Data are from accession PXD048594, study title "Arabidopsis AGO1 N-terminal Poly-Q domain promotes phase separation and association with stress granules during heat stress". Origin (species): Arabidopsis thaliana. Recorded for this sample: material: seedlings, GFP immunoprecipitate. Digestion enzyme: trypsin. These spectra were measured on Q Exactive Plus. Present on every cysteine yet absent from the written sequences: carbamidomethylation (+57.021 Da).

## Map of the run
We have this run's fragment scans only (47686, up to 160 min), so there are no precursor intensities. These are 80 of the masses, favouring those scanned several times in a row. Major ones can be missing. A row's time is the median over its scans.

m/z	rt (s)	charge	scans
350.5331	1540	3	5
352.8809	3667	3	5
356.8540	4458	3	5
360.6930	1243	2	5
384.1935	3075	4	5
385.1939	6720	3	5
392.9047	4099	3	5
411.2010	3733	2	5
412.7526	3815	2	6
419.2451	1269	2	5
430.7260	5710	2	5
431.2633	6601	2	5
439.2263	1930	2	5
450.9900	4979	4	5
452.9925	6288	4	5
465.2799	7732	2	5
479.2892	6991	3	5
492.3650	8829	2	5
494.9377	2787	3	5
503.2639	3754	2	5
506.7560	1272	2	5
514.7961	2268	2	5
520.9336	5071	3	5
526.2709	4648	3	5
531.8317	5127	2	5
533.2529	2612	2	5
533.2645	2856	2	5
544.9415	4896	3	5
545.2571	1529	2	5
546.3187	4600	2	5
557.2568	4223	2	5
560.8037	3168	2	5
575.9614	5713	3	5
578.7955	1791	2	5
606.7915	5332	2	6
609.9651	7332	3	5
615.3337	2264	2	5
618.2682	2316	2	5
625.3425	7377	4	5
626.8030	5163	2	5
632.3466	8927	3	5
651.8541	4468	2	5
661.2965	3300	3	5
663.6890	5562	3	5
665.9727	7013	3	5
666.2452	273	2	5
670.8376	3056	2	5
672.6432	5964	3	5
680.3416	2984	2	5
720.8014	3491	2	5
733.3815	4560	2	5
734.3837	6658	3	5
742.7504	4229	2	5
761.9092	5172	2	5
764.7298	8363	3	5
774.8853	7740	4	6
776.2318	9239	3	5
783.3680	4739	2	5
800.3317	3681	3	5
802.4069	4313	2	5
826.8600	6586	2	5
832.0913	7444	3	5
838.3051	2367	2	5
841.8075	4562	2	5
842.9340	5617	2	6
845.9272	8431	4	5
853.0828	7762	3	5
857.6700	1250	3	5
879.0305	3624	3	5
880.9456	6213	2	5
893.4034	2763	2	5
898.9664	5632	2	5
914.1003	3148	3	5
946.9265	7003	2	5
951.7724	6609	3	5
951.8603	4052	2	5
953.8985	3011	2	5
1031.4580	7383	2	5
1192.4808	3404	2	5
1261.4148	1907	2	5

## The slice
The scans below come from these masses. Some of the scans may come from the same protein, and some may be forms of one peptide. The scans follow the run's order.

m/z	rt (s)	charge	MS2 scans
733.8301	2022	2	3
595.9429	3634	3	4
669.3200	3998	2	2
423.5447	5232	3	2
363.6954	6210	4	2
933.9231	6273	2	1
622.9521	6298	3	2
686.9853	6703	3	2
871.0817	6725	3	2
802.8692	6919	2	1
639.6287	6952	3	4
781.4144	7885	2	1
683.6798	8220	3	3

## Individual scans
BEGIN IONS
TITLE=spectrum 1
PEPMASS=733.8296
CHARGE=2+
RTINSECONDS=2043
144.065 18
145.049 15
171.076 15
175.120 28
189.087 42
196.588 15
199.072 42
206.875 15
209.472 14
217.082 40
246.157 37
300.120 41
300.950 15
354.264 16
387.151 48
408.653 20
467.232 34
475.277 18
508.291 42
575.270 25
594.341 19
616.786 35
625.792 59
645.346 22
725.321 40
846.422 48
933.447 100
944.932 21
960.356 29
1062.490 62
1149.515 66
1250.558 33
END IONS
Best candidate: DTTSESSNHYVAR
Chance of being right: 0.99
Protein: Probable 2-oxoacid dependent dioxygenase (GSL-OH, Q9SKK4)
Identified fragments:
175.120	y1
189.087	a2
199.072	b2-H2O
217.082	b2
246.157	y2
300.120	b3-H2O
387.151	b4-H2O
467.232	y8++
508.291	y4
575.270	y10++
616.786	y11-H2O++
625.792	y11++
645.346	y5
725.321	parent-NH3++
846.422	y7
933.447	y8
1062.490	y9
1149.515	y10
1250.558	y11

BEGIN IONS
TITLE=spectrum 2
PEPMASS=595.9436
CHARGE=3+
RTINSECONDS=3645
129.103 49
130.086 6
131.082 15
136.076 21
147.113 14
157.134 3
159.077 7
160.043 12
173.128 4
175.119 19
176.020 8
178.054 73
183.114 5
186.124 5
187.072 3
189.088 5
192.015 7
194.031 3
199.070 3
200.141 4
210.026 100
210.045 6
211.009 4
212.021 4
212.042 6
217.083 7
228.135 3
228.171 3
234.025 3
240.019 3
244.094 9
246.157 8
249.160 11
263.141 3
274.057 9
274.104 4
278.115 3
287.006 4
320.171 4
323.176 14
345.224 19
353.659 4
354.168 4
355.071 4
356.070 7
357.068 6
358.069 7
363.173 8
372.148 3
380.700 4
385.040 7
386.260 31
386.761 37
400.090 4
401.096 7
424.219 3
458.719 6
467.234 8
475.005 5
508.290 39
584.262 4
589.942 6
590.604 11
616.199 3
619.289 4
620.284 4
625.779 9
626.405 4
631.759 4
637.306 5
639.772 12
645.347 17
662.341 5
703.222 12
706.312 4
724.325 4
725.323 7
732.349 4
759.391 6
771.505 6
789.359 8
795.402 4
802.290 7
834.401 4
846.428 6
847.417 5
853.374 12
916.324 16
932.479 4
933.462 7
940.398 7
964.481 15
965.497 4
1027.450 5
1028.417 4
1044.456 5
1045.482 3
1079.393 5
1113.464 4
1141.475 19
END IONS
Relative to scan 1, the neutral mass is about 319.16 Da heavier. Shared peaks include scan 1's y1, y2, y4, y5, y7, y8 and y8++.
Best candidate: YRDTTSESSNHYVAR
Chance of being right: 0.99
Protein: Probable 2-oxoacid dependent dioxygenase (GSL-OH, Q9SKK4)
Identified fragments:
136.076	imm Y
175.119	y1
246.157	y2
320.171	b2
323.176	y5++
345.224	y3
353.659	b6-H2O++
458.719	y8-NH3++
467.234	y8++
508.290	y4
589.942	parent-H2O+++
619.289	b5-H2O
637.306	b5
639.772	b11++
645.347	y5
706.312	b6-H2O
724.325	b6
725.323	y13-NH3++
759.391	y6
846.428	y7
853.374	b7
933.462	y8
940.398	b8
1027.450	b9
1045.482	y9-NH3
1141.475	b10

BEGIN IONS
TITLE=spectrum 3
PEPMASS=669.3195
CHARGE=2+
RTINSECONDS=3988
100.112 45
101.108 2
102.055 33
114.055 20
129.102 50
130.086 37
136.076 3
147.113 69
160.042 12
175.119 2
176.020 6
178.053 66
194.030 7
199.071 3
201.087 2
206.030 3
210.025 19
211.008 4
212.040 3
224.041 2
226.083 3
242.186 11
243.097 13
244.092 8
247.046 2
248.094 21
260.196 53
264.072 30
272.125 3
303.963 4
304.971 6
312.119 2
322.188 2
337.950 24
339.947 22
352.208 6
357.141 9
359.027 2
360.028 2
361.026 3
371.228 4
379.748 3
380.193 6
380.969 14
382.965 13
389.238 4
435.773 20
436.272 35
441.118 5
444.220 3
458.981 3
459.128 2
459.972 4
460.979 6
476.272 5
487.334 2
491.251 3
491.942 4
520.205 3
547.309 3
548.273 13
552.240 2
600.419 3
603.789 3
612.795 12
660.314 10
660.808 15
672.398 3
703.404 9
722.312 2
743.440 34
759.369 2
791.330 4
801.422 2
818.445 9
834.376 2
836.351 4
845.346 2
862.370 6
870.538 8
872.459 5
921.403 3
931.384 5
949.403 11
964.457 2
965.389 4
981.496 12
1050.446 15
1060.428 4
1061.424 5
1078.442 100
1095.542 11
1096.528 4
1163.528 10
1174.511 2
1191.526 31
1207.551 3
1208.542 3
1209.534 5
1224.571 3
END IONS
Best candidate: (ac)-AENYDRASELK
Chance of being right: 0.99
Protein: Probable 2-oxoacid dependent dioxygenase (GSL-OH, Q9SKK4)
Identified fragments:
101.108	imm K
102.055	imm E
114.055	b1
129.102	y1-H2O
130.086	y1-NH3
136.076	imm Y
147.113	y1
226.083	int. EN-H2O
242.186	y2-H2O
243.097	b2
244.092	int. EN
260.196	y2
352.208	y6++
357.141	b3
371.228	y3-H2O
389.238	y3
444.220	int. RASE
476.272	y4
491.251	y8++
520.205	b4
547.309	y5
548.273	y9++
603.789	y10-H2O++
612.795	y10++
660.314	parent-H2O++
660.808	parent-NH3++
703.404	y6
791.330	b6
818.445	y7
834.376	a7
845.346	b7-NH3
862.370	b7
921.403	a8
931.384	b8-H2O
949.403	b8
981.496	y8
1050.446	a9
1060.428	b9-H2O
1061.424	b9-NH3
1078.442	b9
1095.542	y9
1163.528	a10
1174.511	b10-NH3
1191.526	b10
1207.551	y10-NH3
1224.571	y10

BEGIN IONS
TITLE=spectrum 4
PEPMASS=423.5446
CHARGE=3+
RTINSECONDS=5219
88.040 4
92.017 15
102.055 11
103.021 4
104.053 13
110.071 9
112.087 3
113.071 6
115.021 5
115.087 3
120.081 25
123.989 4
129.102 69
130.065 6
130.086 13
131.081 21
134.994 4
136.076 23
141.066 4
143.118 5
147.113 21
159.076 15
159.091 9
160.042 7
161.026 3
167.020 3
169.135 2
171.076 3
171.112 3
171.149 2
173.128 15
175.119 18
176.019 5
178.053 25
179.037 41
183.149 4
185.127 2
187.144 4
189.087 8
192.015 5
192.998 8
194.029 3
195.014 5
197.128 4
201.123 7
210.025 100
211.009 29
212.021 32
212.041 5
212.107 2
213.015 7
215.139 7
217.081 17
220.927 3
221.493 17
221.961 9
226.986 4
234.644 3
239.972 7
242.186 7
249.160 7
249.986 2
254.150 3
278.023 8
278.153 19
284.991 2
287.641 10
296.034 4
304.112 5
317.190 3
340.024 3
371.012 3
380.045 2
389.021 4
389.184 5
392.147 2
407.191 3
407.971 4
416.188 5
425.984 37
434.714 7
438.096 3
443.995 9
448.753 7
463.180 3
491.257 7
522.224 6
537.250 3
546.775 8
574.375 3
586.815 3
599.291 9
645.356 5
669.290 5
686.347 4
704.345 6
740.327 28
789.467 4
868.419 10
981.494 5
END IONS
Best candidate: ASELKAFDEMK
Chance of being right: 0.99
Protein: Probable 2-oxoacid dependent dioxygenase (GSL-OH, Q9SKK4)
Identified fragments:
88.040	imm D
102.055	imm E
104.053	imm M
120.081	imm F
129.102	y1-H2O
130.086	y1-NH3
131.081	a2
141.066	b2-H2O
147.113	y1
159.076	b2
278.153	y2
389.184	y3-H2O
392.147	int. FDE
407.191	y3
434.714	y7++
463.180	int. AFDE
491.257	y8++
522.224	y4
546.775	y9-H2O++
599.291	y10++
669.290	y5
740.327	y6
868.419	y7

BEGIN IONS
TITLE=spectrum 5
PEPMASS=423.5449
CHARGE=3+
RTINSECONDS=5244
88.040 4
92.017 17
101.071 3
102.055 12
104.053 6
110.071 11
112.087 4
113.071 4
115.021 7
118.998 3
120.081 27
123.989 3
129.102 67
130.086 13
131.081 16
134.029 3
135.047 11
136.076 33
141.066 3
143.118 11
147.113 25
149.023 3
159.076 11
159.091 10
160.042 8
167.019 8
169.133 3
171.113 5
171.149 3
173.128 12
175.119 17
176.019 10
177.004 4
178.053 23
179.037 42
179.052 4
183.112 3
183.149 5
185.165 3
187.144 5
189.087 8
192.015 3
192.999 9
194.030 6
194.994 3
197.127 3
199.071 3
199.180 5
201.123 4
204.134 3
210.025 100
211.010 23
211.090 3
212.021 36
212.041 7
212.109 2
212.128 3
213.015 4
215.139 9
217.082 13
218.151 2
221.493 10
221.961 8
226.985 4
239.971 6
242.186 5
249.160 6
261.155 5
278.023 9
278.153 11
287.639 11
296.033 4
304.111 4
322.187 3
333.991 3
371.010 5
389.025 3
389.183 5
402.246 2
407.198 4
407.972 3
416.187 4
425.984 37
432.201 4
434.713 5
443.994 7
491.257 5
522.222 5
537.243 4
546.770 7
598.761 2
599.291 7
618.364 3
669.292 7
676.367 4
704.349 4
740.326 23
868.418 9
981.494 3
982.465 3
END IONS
Same precursor as scan 4 and at about the same time. Shared peaks include that scan's y3, y4, y5, y6, y7, y7++, y8++ and y10++.
Best candidate: ASELKAFDEMK
Chance of being right: 0.99
Protein: Probable 2-oxoacid dependent dioxygenase (GSL-OH, Q9SKK4)
Identified fragments:
88.040	imm D
102.055	imm E
104.053	imm M
120.081	imm F
129.102	y1-H2O
130.086	y1-NH3
131.081	a2
141.066	b2-H2O
147.113	y1
159.076	b2
278.153	y2
389.183	y3-H2O
407.198	y3
434.713	y7++
491.257	y8++
522.222	y4
546.770	y9-H2O++
599.291	y10++
669.292	y5
740.326	y6
868.418	y7
981.494	y8

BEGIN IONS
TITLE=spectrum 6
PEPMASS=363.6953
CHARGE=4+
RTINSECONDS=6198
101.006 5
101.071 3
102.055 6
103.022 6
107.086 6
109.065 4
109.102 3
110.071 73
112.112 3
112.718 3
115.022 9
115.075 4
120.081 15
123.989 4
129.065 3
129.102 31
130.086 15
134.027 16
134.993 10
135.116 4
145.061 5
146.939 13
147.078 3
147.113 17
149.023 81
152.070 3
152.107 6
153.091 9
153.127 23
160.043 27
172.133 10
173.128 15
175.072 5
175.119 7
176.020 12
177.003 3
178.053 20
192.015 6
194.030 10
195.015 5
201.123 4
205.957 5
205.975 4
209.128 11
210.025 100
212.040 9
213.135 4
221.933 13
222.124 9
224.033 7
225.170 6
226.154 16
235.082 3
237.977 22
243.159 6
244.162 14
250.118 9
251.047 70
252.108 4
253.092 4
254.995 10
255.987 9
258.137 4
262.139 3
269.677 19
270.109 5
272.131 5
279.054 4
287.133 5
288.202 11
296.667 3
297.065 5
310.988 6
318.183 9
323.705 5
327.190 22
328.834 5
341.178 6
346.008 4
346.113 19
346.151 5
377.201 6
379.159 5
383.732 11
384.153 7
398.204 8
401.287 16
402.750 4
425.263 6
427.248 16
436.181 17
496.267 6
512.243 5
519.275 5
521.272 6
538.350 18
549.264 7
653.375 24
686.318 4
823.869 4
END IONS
Best candidate: KPN(deam)GNSSLDHLRI
Chance of being right: 0.95
Protein: Probable 2-oxoacid dependent dioxygenase (GSL-OH, Q9SKK4)
Identified fragments:
110.071	imm H
209.128	b2-NH3
226.154	b2
269.677	y4++
270.109	int. PN(deam)G
288.202	y2
318.183	y5-H2O++
327.190	y5++
341.178	b3
383.732	y6++
384.153	int. PN(deam)GN
398.204	b4
401.287	y3
427.248	y7++
512.243	b5
519.275	y9-NH3++
538.350	y4
653.375	y5
686.318	b7

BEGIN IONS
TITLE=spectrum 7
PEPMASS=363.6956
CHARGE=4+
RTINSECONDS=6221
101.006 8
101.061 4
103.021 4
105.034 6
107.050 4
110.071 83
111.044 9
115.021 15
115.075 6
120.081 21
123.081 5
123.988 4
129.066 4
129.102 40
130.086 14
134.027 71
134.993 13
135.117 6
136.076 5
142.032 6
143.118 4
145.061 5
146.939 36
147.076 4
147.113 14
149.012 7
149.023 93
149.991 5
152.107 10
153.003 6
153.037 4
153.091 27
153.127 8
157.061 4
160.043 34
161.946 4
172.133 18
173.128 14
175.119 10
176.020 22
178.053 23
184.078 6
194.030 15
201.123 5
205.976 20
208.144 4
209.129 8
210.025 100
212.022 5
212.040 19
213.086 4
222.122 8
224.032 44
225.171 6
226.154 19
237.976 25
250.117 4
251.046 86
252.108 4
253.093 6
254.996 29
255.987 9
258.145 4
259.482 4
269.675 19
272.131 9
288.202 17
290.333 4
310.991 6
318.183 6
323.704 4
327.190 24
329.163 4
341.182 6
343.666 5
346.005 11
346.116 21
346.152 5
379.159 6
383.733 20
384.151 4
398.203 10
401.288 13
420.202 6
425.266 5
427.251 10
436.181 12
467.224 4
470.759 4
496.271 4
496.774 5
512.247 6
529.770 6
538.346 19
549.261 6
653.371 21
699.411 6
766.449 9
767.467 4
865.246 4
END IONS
The same precursor as scan 6 and at about the same time. Recurring here: that scan's y2, y3, y4, y4++, y5, y5++, y6++ and y7++.
Best candidate: KPN(deam)GNSSLDHLRI
Chance of being right: 0.98
Protein: Probable 2-oxoacid dependent dioxygenase (GSL-OH, Q9SKK4)
Identified fragments:
110.071	imm H
208.144	b2-H2O
209.129	b2-NH3
226.154	b2
269.675	y4++
288.202	y2
318.183	y5-H2O++
327.190	y5++
341.182	b3
383.733	y6++
384.151	int. PN(deam)GN
398.203	b4
401.288	y3
427.251	y7++
470.759	y8++
512.247	b5
538.346	y4
653.371	y5
766.449	y6

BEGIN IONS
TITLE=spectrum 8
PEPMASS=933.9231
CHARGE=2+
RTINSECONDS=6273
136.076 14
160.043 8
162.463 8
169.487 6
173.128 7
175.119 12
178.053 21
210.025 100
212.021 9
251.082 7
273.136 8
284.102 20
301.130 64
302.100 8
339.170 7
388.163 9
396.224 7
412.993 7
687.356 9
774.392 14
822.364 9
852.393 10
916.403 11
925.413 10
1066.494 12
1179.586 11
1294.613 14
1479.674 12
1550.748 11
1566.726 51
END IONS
Best candidate: YHSNADLYESPAASWR
Chance of being right: 0.99
Protein: Probable 2-oxoacid dependent dioxygenase (GSL-OH, Q9SKK4)
Identified fragments:
136.076	imm Y
175.119	y1
273.136	a2
301.130	b2
388.163	b3
687.356	y6
774.392	y7
852.393	y15++
925.413	parent-NH3++
1066.494	y9
1179.586	y10
1294.613	y11
1479.674	y13
1566.726	y14

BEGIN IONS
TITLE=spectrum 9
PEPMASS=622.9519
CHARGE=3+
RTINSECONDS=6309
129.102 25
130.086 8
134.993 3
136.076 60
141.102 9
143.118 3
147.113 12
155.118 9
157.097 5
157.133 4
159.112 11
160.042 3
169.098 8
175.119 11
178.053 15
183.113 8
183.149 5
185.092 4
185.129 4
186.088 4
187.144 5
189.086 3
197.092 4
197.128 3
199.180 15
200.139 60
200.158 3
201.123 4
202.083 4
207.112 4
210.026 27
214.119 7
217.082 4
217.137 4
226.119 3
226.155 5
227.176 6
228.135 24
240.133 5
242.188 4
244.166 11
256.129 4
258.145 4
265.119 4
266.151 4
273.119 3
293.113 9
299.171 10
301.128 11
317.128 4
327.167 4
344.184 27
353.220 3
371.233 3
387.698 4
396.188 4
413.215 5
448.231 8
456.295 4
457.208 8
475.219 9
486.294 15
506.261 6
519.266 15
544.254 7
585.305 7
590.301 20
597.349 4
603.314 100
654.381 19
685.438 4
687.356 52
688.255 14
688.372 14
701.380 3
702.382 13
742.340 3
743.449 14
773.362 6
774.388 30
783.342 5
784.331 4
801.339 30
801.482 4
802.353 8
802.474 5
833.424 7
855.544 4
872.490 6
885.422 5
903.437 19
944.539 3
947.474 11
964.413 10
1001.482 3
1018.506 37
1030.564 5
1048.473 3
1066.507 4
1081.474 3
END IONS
The same neutral mass as scan 8, in a different charge state. The peaks in common include scan 8's b2, y1, y6, y7 and y9.
Best candidate: YHSNADLYESPAASWR
Chance of being right: 0.99
Protein: Probable 2-oxoacid dependent dioxygenase (GSL-OH, Q9SKK4)
Identified fragments:
136.076	imm Y
175.119	y1
240.133	int. PAA
256.129	int. SPA
273.119	int. SNA
301.128	b2
327.167	int. SPAA
344.184	y6++
387.698	y7++
448.231	y3
519.266	y4
590.301	y5
687.356	y6
688.255	b6
773.362	a7
774.388	y7
783.342	b7-H2O
784.331	b7-NH3
801.339	b7
885.422	y8-H2O
903.437	y8
964.413	b8
1048.473	y9-H2O
1066.507	y9

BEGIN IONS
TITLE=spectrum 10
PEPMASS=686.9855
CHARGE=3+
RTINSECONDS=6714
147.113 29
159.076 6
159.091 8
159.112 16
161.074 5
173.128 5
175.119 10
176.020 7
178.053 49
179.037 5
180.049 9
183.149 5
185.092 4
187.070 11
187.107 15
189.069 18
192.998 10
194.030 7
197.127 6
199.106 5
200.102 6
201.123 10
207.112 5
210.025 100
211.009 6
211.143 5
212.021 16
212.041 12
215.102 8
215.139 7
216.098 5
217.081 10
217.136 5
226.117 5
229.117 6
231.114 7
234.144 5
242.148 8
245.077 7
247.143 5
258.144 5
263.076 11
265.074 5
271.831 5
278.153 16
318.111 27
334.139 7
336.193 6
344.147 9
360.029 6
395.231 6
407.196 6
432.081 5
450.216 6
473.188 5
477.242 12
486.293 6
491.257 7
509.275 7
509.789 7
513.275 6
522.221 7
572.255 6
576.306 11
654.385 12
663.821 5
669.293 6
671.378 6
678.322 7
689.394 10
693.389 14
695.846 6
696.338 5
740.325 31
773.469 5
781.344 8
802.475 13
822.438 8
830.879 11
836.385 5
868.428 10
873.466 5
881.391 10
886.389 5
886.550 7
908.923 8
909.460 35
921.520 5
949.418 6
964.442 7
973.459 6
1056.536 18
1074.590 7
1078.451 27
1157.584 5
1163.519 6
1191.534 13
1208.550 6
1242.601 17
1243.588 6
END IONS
Compared with scan 3, the neutral mass is about 721.31 Da heavier. Shared peaks include scan 3's b8, b9, b10 and y1. Moved by the same mass, divided by the ion's charge: scan 3's y9++ to 908.923 (y15++ here), y10++ to 973.459 (y16++ here).
Best candidate: (ac)-AENYDRASELKAFDEMK
Chance of being right: 0.99
Protein: Probable 2-oxoacid dependent dioxygenase (GSL-OH, Q9SKK4)
Identified fragments:
147.113	y1
215.102	a2
278.153	y2
407.196	y3
491.257	y8++
522.221	y4
669.293	y5
695.846	b12++
740.325	y6
868.428	y7
908.923	y15++
949.418	b8
964.442	y16-H2O++
973.459	y16++
1078.451	b9
1191.534	b10

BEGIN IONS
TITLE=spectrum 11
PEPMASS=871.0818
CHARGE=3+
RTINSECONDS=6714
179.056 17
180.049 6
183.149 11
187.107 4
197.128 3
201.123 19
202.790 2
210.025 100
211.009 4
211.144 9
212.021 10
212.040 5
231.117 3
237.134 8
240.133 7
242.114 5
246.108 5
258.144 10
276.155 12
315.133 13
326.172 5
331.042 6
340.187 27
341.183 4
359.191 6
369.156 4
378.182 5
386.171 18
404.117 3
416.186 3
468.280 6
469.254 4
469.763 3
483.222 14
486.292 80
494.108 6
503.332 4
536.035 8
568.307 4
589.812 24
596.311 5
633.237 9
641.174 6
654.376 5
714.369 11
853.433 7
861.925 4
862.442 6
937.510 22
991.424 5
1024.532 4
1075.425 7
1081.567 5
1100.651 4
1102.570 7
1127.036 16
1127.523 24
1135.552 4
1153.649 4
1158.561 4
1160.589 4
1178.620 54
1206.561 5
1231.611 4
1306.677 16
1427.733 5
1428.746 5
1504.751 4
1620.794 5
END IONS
Best candidate: LSGTPGMTMDWQGAPGSPSSYTVKR
Chance of being right: 0.90
Protein: KH domain-containing protein At2g38610 (At2g38610, Q9ZVI3)
Identified fragments:
201.123	b2
240.133	b3-H2O
242.114	int. PGS
246.108	int. SGT
258.144	b3
341.183	b4-H2O
359.191	b4
469.254	y8++
503.332	y4
589.812	y11++
633.237	int. PGMTMD
937.510	y8
991.424	b10
1024.532	y9
1081.567	y10
1127.036	y21++
1160.589	y11-H2O
1178.620	y11
1306.677	y13
1620.794	y15

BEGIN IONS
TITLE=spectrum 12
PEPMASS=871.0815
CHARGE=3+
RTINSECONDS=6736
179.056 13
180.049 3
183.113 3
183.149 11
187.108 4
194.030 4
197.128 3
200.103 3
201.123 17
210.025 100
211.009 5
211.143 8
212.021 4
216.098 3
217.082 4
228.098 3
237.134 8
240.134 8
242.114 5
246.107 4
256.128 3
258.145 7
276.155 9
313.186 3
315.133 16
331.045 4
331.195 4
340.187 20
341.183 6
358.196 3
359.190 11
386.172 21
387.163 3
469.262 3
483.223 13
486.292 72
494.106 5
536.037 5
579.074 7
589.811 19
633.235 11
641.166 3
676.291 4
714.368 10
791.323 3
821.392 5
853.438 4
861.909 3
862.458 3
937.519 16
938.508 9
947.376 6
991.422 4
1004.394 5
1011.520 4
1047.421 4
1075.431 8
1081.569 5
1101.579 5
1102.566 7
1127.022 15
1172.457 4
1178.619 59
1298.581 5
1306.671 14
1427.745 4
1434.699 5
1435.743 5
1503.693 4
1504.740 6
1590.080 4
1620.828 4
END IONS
The same precursor as scan 11 and at about the same time. Shared peaks include that scan's y8, y8++, y10, y11, y11++, y13, y15 and y21++.
Best candidate: LSGTPGMTMDWQGAPGSPSSYTVKR
Chance of being right: 0.90
Protein: KH domain-containing protein At2g38610 (At2g38610, Q9ZVI3)
Identified fragments:
183.113	b2-H2O
201.123	b2
228.098	int. SGT-H2O
240.134	b3-H2O
242.114	int. PGS
246.107	int. SGT
256.128	int. GTP
258.145	b3
331.195	a4
341.183	b4-H2O
359.190	b4
469.262	y8++
589.811	y11++
633.235	int. PGMTMD
937.519	y8
991.422	b10
1081.569	y10
1127.022	y21++
1178.619	y11
1306.671	y13
1620.828	y15

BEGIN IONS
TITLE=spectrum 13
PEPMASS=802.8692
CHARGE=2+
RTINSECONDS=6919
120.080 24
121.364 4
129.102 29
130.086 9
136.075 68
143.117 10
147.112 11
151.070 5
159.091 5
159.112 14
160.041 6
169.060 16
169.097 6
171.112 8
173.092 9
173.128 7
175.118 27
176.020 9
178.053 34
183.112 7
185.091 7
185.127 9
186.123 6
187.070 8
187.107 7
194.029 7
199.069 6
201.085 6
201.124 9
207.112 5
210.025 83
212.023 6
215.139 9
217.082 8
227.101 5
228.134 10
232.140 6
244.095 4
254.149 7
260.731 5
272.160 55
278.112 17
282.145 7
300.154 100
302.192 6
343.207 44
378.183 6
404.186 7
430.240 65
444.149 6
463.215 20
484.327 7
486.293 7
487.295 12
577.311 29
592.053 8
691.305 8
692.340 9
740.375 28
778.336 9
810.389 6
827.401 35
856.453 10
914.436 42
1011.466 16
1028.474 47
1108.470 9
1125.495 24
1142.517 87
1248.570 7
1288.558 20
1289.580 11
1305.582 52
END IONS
Best candidate: (ac)-SGLYNNSSYFSPAR
Chance of being right: 0.99
Protein: KH domain-containing protein At2g38610 (At2g38610, Q9ZVI3)
Identified fragments:
120.080	imm F
136.075	imm Y
143.117	int. GL-CO
169.060	b2-H2O
169.097	int. PA
171.112	int. GL
175.118	y1
185.091	int. SP
187.070	b2
272.160	a3
278.112	int. YN
282.145	b3-H2O
300.154	b3
343.207	y3
430.240	y4
463.215	b4
577.311	y5
691.305	b6
740.375	y6
778.336	b7
827.401	y7
914.436	y8
1028.474	y9
1125.495	y10-NH3
1142.517	y10
1288.558	y11-NH3
1305.582	y11

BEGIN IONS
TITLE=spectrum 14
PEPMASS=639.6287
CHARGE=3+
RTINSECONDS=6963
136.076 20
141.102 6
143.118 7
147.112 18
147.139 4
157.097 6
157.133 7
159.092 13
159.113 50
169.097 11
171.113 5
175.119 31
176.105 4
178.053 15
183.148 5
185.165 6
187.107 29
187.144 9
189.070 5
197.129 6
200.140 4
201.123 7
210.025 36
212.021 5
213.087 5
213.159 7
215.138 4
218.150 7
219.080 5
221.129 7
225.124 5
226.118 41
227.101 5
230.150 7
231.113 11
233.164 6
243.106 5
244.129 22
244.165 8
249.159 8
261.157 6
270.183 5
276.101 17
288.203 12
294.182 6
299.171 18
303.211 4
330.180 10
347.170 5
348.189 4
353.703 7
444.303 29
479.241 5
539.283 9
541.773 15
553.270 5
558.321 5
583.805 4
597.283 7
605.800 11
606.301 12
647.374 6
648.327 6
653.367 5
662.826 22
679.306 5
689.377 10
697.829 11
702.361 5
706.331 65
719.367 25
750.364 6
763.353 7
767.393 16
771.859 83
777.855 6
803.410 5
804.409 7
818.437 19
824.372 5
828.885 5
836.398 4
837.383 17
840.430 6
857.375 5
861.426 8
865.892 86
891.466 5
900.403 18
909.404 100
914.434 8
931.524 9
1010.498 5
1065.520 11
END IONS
Best candidate: VSGMMSNQGFGDFDRLR
Chance of being right: 0.99
Protein: KH domain-containing protein At2g38610 (At2g38610, Q9ZVI3)
Identified fragments:
159.113	a2
169.097	b2-H2O
175.119	y1
187.107	b2
189.070	int. GM
219.080	int. MS
226.118	b3-H2O
244.129	b3
276.101	int. SGM
288.203	y2
353.703	y5++
444.303	y3
541.773	y9++
597.283	y10-NH3++
605.800	y10++
606.301	y10++ M+1
662.826	y11++
689.377	y5-NH3
697.829	y12-NH3++
771.859	y13++
803.410	y6-H2O
837.383	y14++
857.375	y15-NH3++
861.426	y7-NH3
865.892	y15++
900.403	y16-H2O++
909.404	y16++

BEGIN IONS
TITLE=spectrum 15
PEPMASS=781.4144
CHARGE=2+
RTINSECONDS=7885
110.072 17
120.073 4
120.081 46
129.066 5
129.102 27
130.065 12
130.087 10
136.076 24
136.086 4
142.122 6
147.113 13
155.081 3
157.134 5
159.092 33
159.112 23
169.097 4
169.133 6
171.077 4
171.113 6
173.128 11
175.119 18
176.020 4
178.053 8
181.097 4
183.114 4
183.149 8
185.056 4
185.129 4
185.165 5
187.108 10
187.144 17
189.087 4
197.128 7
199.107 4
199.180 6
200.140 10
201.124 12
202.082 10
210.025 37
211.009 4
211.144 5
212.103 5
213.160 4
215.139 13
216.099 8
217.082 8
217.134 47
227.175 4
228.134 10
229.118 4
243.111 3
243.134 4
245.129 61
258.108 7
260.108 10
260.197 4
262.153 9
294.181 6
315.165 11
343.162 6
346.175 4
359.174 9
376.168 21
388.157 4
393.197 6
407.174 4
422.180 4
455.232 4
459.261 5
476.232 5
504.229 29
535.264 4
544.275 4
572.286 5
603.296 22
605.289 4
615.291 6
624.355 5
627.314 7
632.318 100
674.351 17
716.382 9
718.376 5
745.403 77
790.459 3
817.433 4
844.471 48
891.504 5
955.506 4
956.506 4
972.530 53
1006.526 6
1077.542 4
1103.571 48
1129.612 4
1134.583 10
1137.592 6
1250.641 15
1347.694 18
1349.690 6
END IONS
Best candidate: LTPFMQVLPICSR
Chance of being right: 0.99
Protein: KH domain-containing protein At2g38610 (At2g38610, Q9ZVI3)
Identified fragments:
120.081	imm F
171.113	int. TP-CO
175.119	y1
181.097	int. TP-H2O
183.149	int. LP-CO
185.165	int. VL-CO
187.144	a2
197.128	b2-H2O
199.107	int. TP
200.140	int. QV-CO
211.144	int. LP
213.160	int. VL
215.139	b2
217.134	int. PF-CO
228.134	int. QV
245.129	int. PF
260.108	int. MQ
262.153	y2
294.181	b3-H2O
346.175	int. TPF
359.174	int. MQV
376.168	int. PFM
407.174	int. FMQ
422.180	y3
459.261	b4
504.229	int. PFMQ
535.264	y4
572.286	b5-H2O
603.296	int. PFMQV
615.291	y5-NH3
632.318	y5
674.351	y11++
716.382	int. PFMQVL
745.403	y6
817.433	b7
844.471	y7
955.506	y8-NH3
956.506	y8-NH3 M+1
972.530	y8
1103.571	y9
1250.641	y10
1347.694	y11

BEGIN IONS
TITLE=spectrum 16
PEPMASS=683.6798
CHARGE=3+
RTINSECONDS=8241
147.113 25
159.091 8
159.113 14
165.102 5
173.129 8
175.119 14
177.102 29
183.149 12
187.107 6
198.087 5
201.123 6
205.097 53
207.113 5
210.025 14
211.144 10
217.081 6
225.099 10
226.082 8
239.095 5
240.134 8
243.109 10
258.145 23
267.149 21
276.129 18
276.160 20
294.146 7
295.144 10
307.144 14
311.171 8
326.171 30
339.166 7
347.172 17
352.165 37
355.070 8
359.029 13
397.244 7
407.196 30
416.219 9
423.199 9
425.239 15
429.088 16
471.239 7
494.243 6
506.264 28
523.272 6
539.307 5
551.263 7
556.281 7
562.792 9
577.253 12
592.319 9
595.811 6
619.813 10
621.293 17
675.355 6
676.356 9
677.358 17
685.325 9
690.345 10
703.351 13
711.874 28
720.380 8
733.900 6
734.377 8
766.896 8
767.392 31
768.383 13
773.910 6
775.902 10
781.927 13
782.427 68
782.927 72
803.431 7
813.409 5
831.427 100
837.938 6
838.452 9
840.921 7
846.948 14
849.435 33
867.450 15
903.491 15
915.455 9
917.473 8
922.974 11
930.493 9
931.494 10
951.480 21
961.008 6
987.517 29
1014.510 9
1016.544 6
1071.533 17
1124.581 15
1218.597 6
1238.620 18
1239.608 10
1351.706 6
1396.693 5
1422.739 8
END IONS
Best candidate: FGFFQAINHGVPLDVMEK
Chance of being right: 0.99
Protein: Probable 2-oxoacid dependent dioxygenase (GSL-OH, Q9SKK4)
Identified fragments:
147.113	y1
177.102	a2
183.149	int. PL-CO
205.097	b2
211.144	int. PL
258.145	y2-H2O
267.149	int. FF-CO
295.144	int. FF
326.171	int. PLD
347.172	int. FQA
352.165	b3
407.196	y3
416.219	y7++
425.239	int. VPLD
494.243	int. FFQA
506.264	y4
551.263	b10-H2O++
556.281	int. PLDVM
562.792	y10++
619.813	y11++
621.293	y5
676.356	y12++
685.325	int. PLDVME
711.874	y13++
734.377	y6
766.896	y14-H2O++
767.392	y14-NH3++
775.902	y14++
813.409	y7-H2O
831.427	y7
840.921	y15-NH3++
849.435	y15++
922.974	y16++
930.493	y8
931.494	y8 M+1
951.480	y17++
987.517	y9
1124.581	y10
1218.597	b11
1238.620	y11
1351.706	y12
1422.739	y13

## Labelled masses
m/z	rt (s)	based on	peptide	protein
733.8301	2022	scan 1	DTTSESSNHYVAR	GSL-OH
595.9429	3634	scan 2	YRDTTSESSNHYVAR	GSL-OH
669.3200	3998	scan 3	(ac)-AENYDRASELK	GSL-OH
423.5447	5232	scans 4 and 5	ASELKAFDEMK	GSL-OH
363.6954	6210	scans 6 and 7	KPN(deam)GNSSLDHLRI	GSL-OH
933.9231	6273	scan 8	YHSNADLYESPAASWR	GSL-OH
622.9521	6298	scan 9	YHSNADLYESPAASWR	GSL-OH
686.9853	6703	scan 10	(ac)-AENYDRASELKAFDEMK	GSL-OH
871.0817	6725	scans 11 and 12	LSGTPGMTMDWQGAPGSPSSYTVKR	At2g38610
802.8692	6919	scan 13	(ac)-SGLYNNSSYFSPAR	At2g38610
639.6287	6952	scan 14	VSGMMSNQGFGDFDRLR	At2g38610
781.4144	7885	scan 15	LTPFMQVLPICSR	At2g38610
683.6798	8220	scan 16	FGFFQAINHGVPLDVMEK	GSL-OH

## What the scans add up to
- Scans 1, 2, 3, 4, 5, 6, 7, 8, 9, 10 and 16: 8 peptides of Probable 2-oxoacid dependent dioxygenase (GSL-OH, Q9SKK4). These scans cover residues 2-18, 84-101, 131-146 and 332-359 of its 359 residues.
- Scans 11, 12, 13, 14 and 15: 4 peptides of KH domain-containing protein At2g38610 (At2g38610, Q9ZVI3). These scans cover residues 2-15, 43-55, 64-80 and 112-136 of its 286 residues.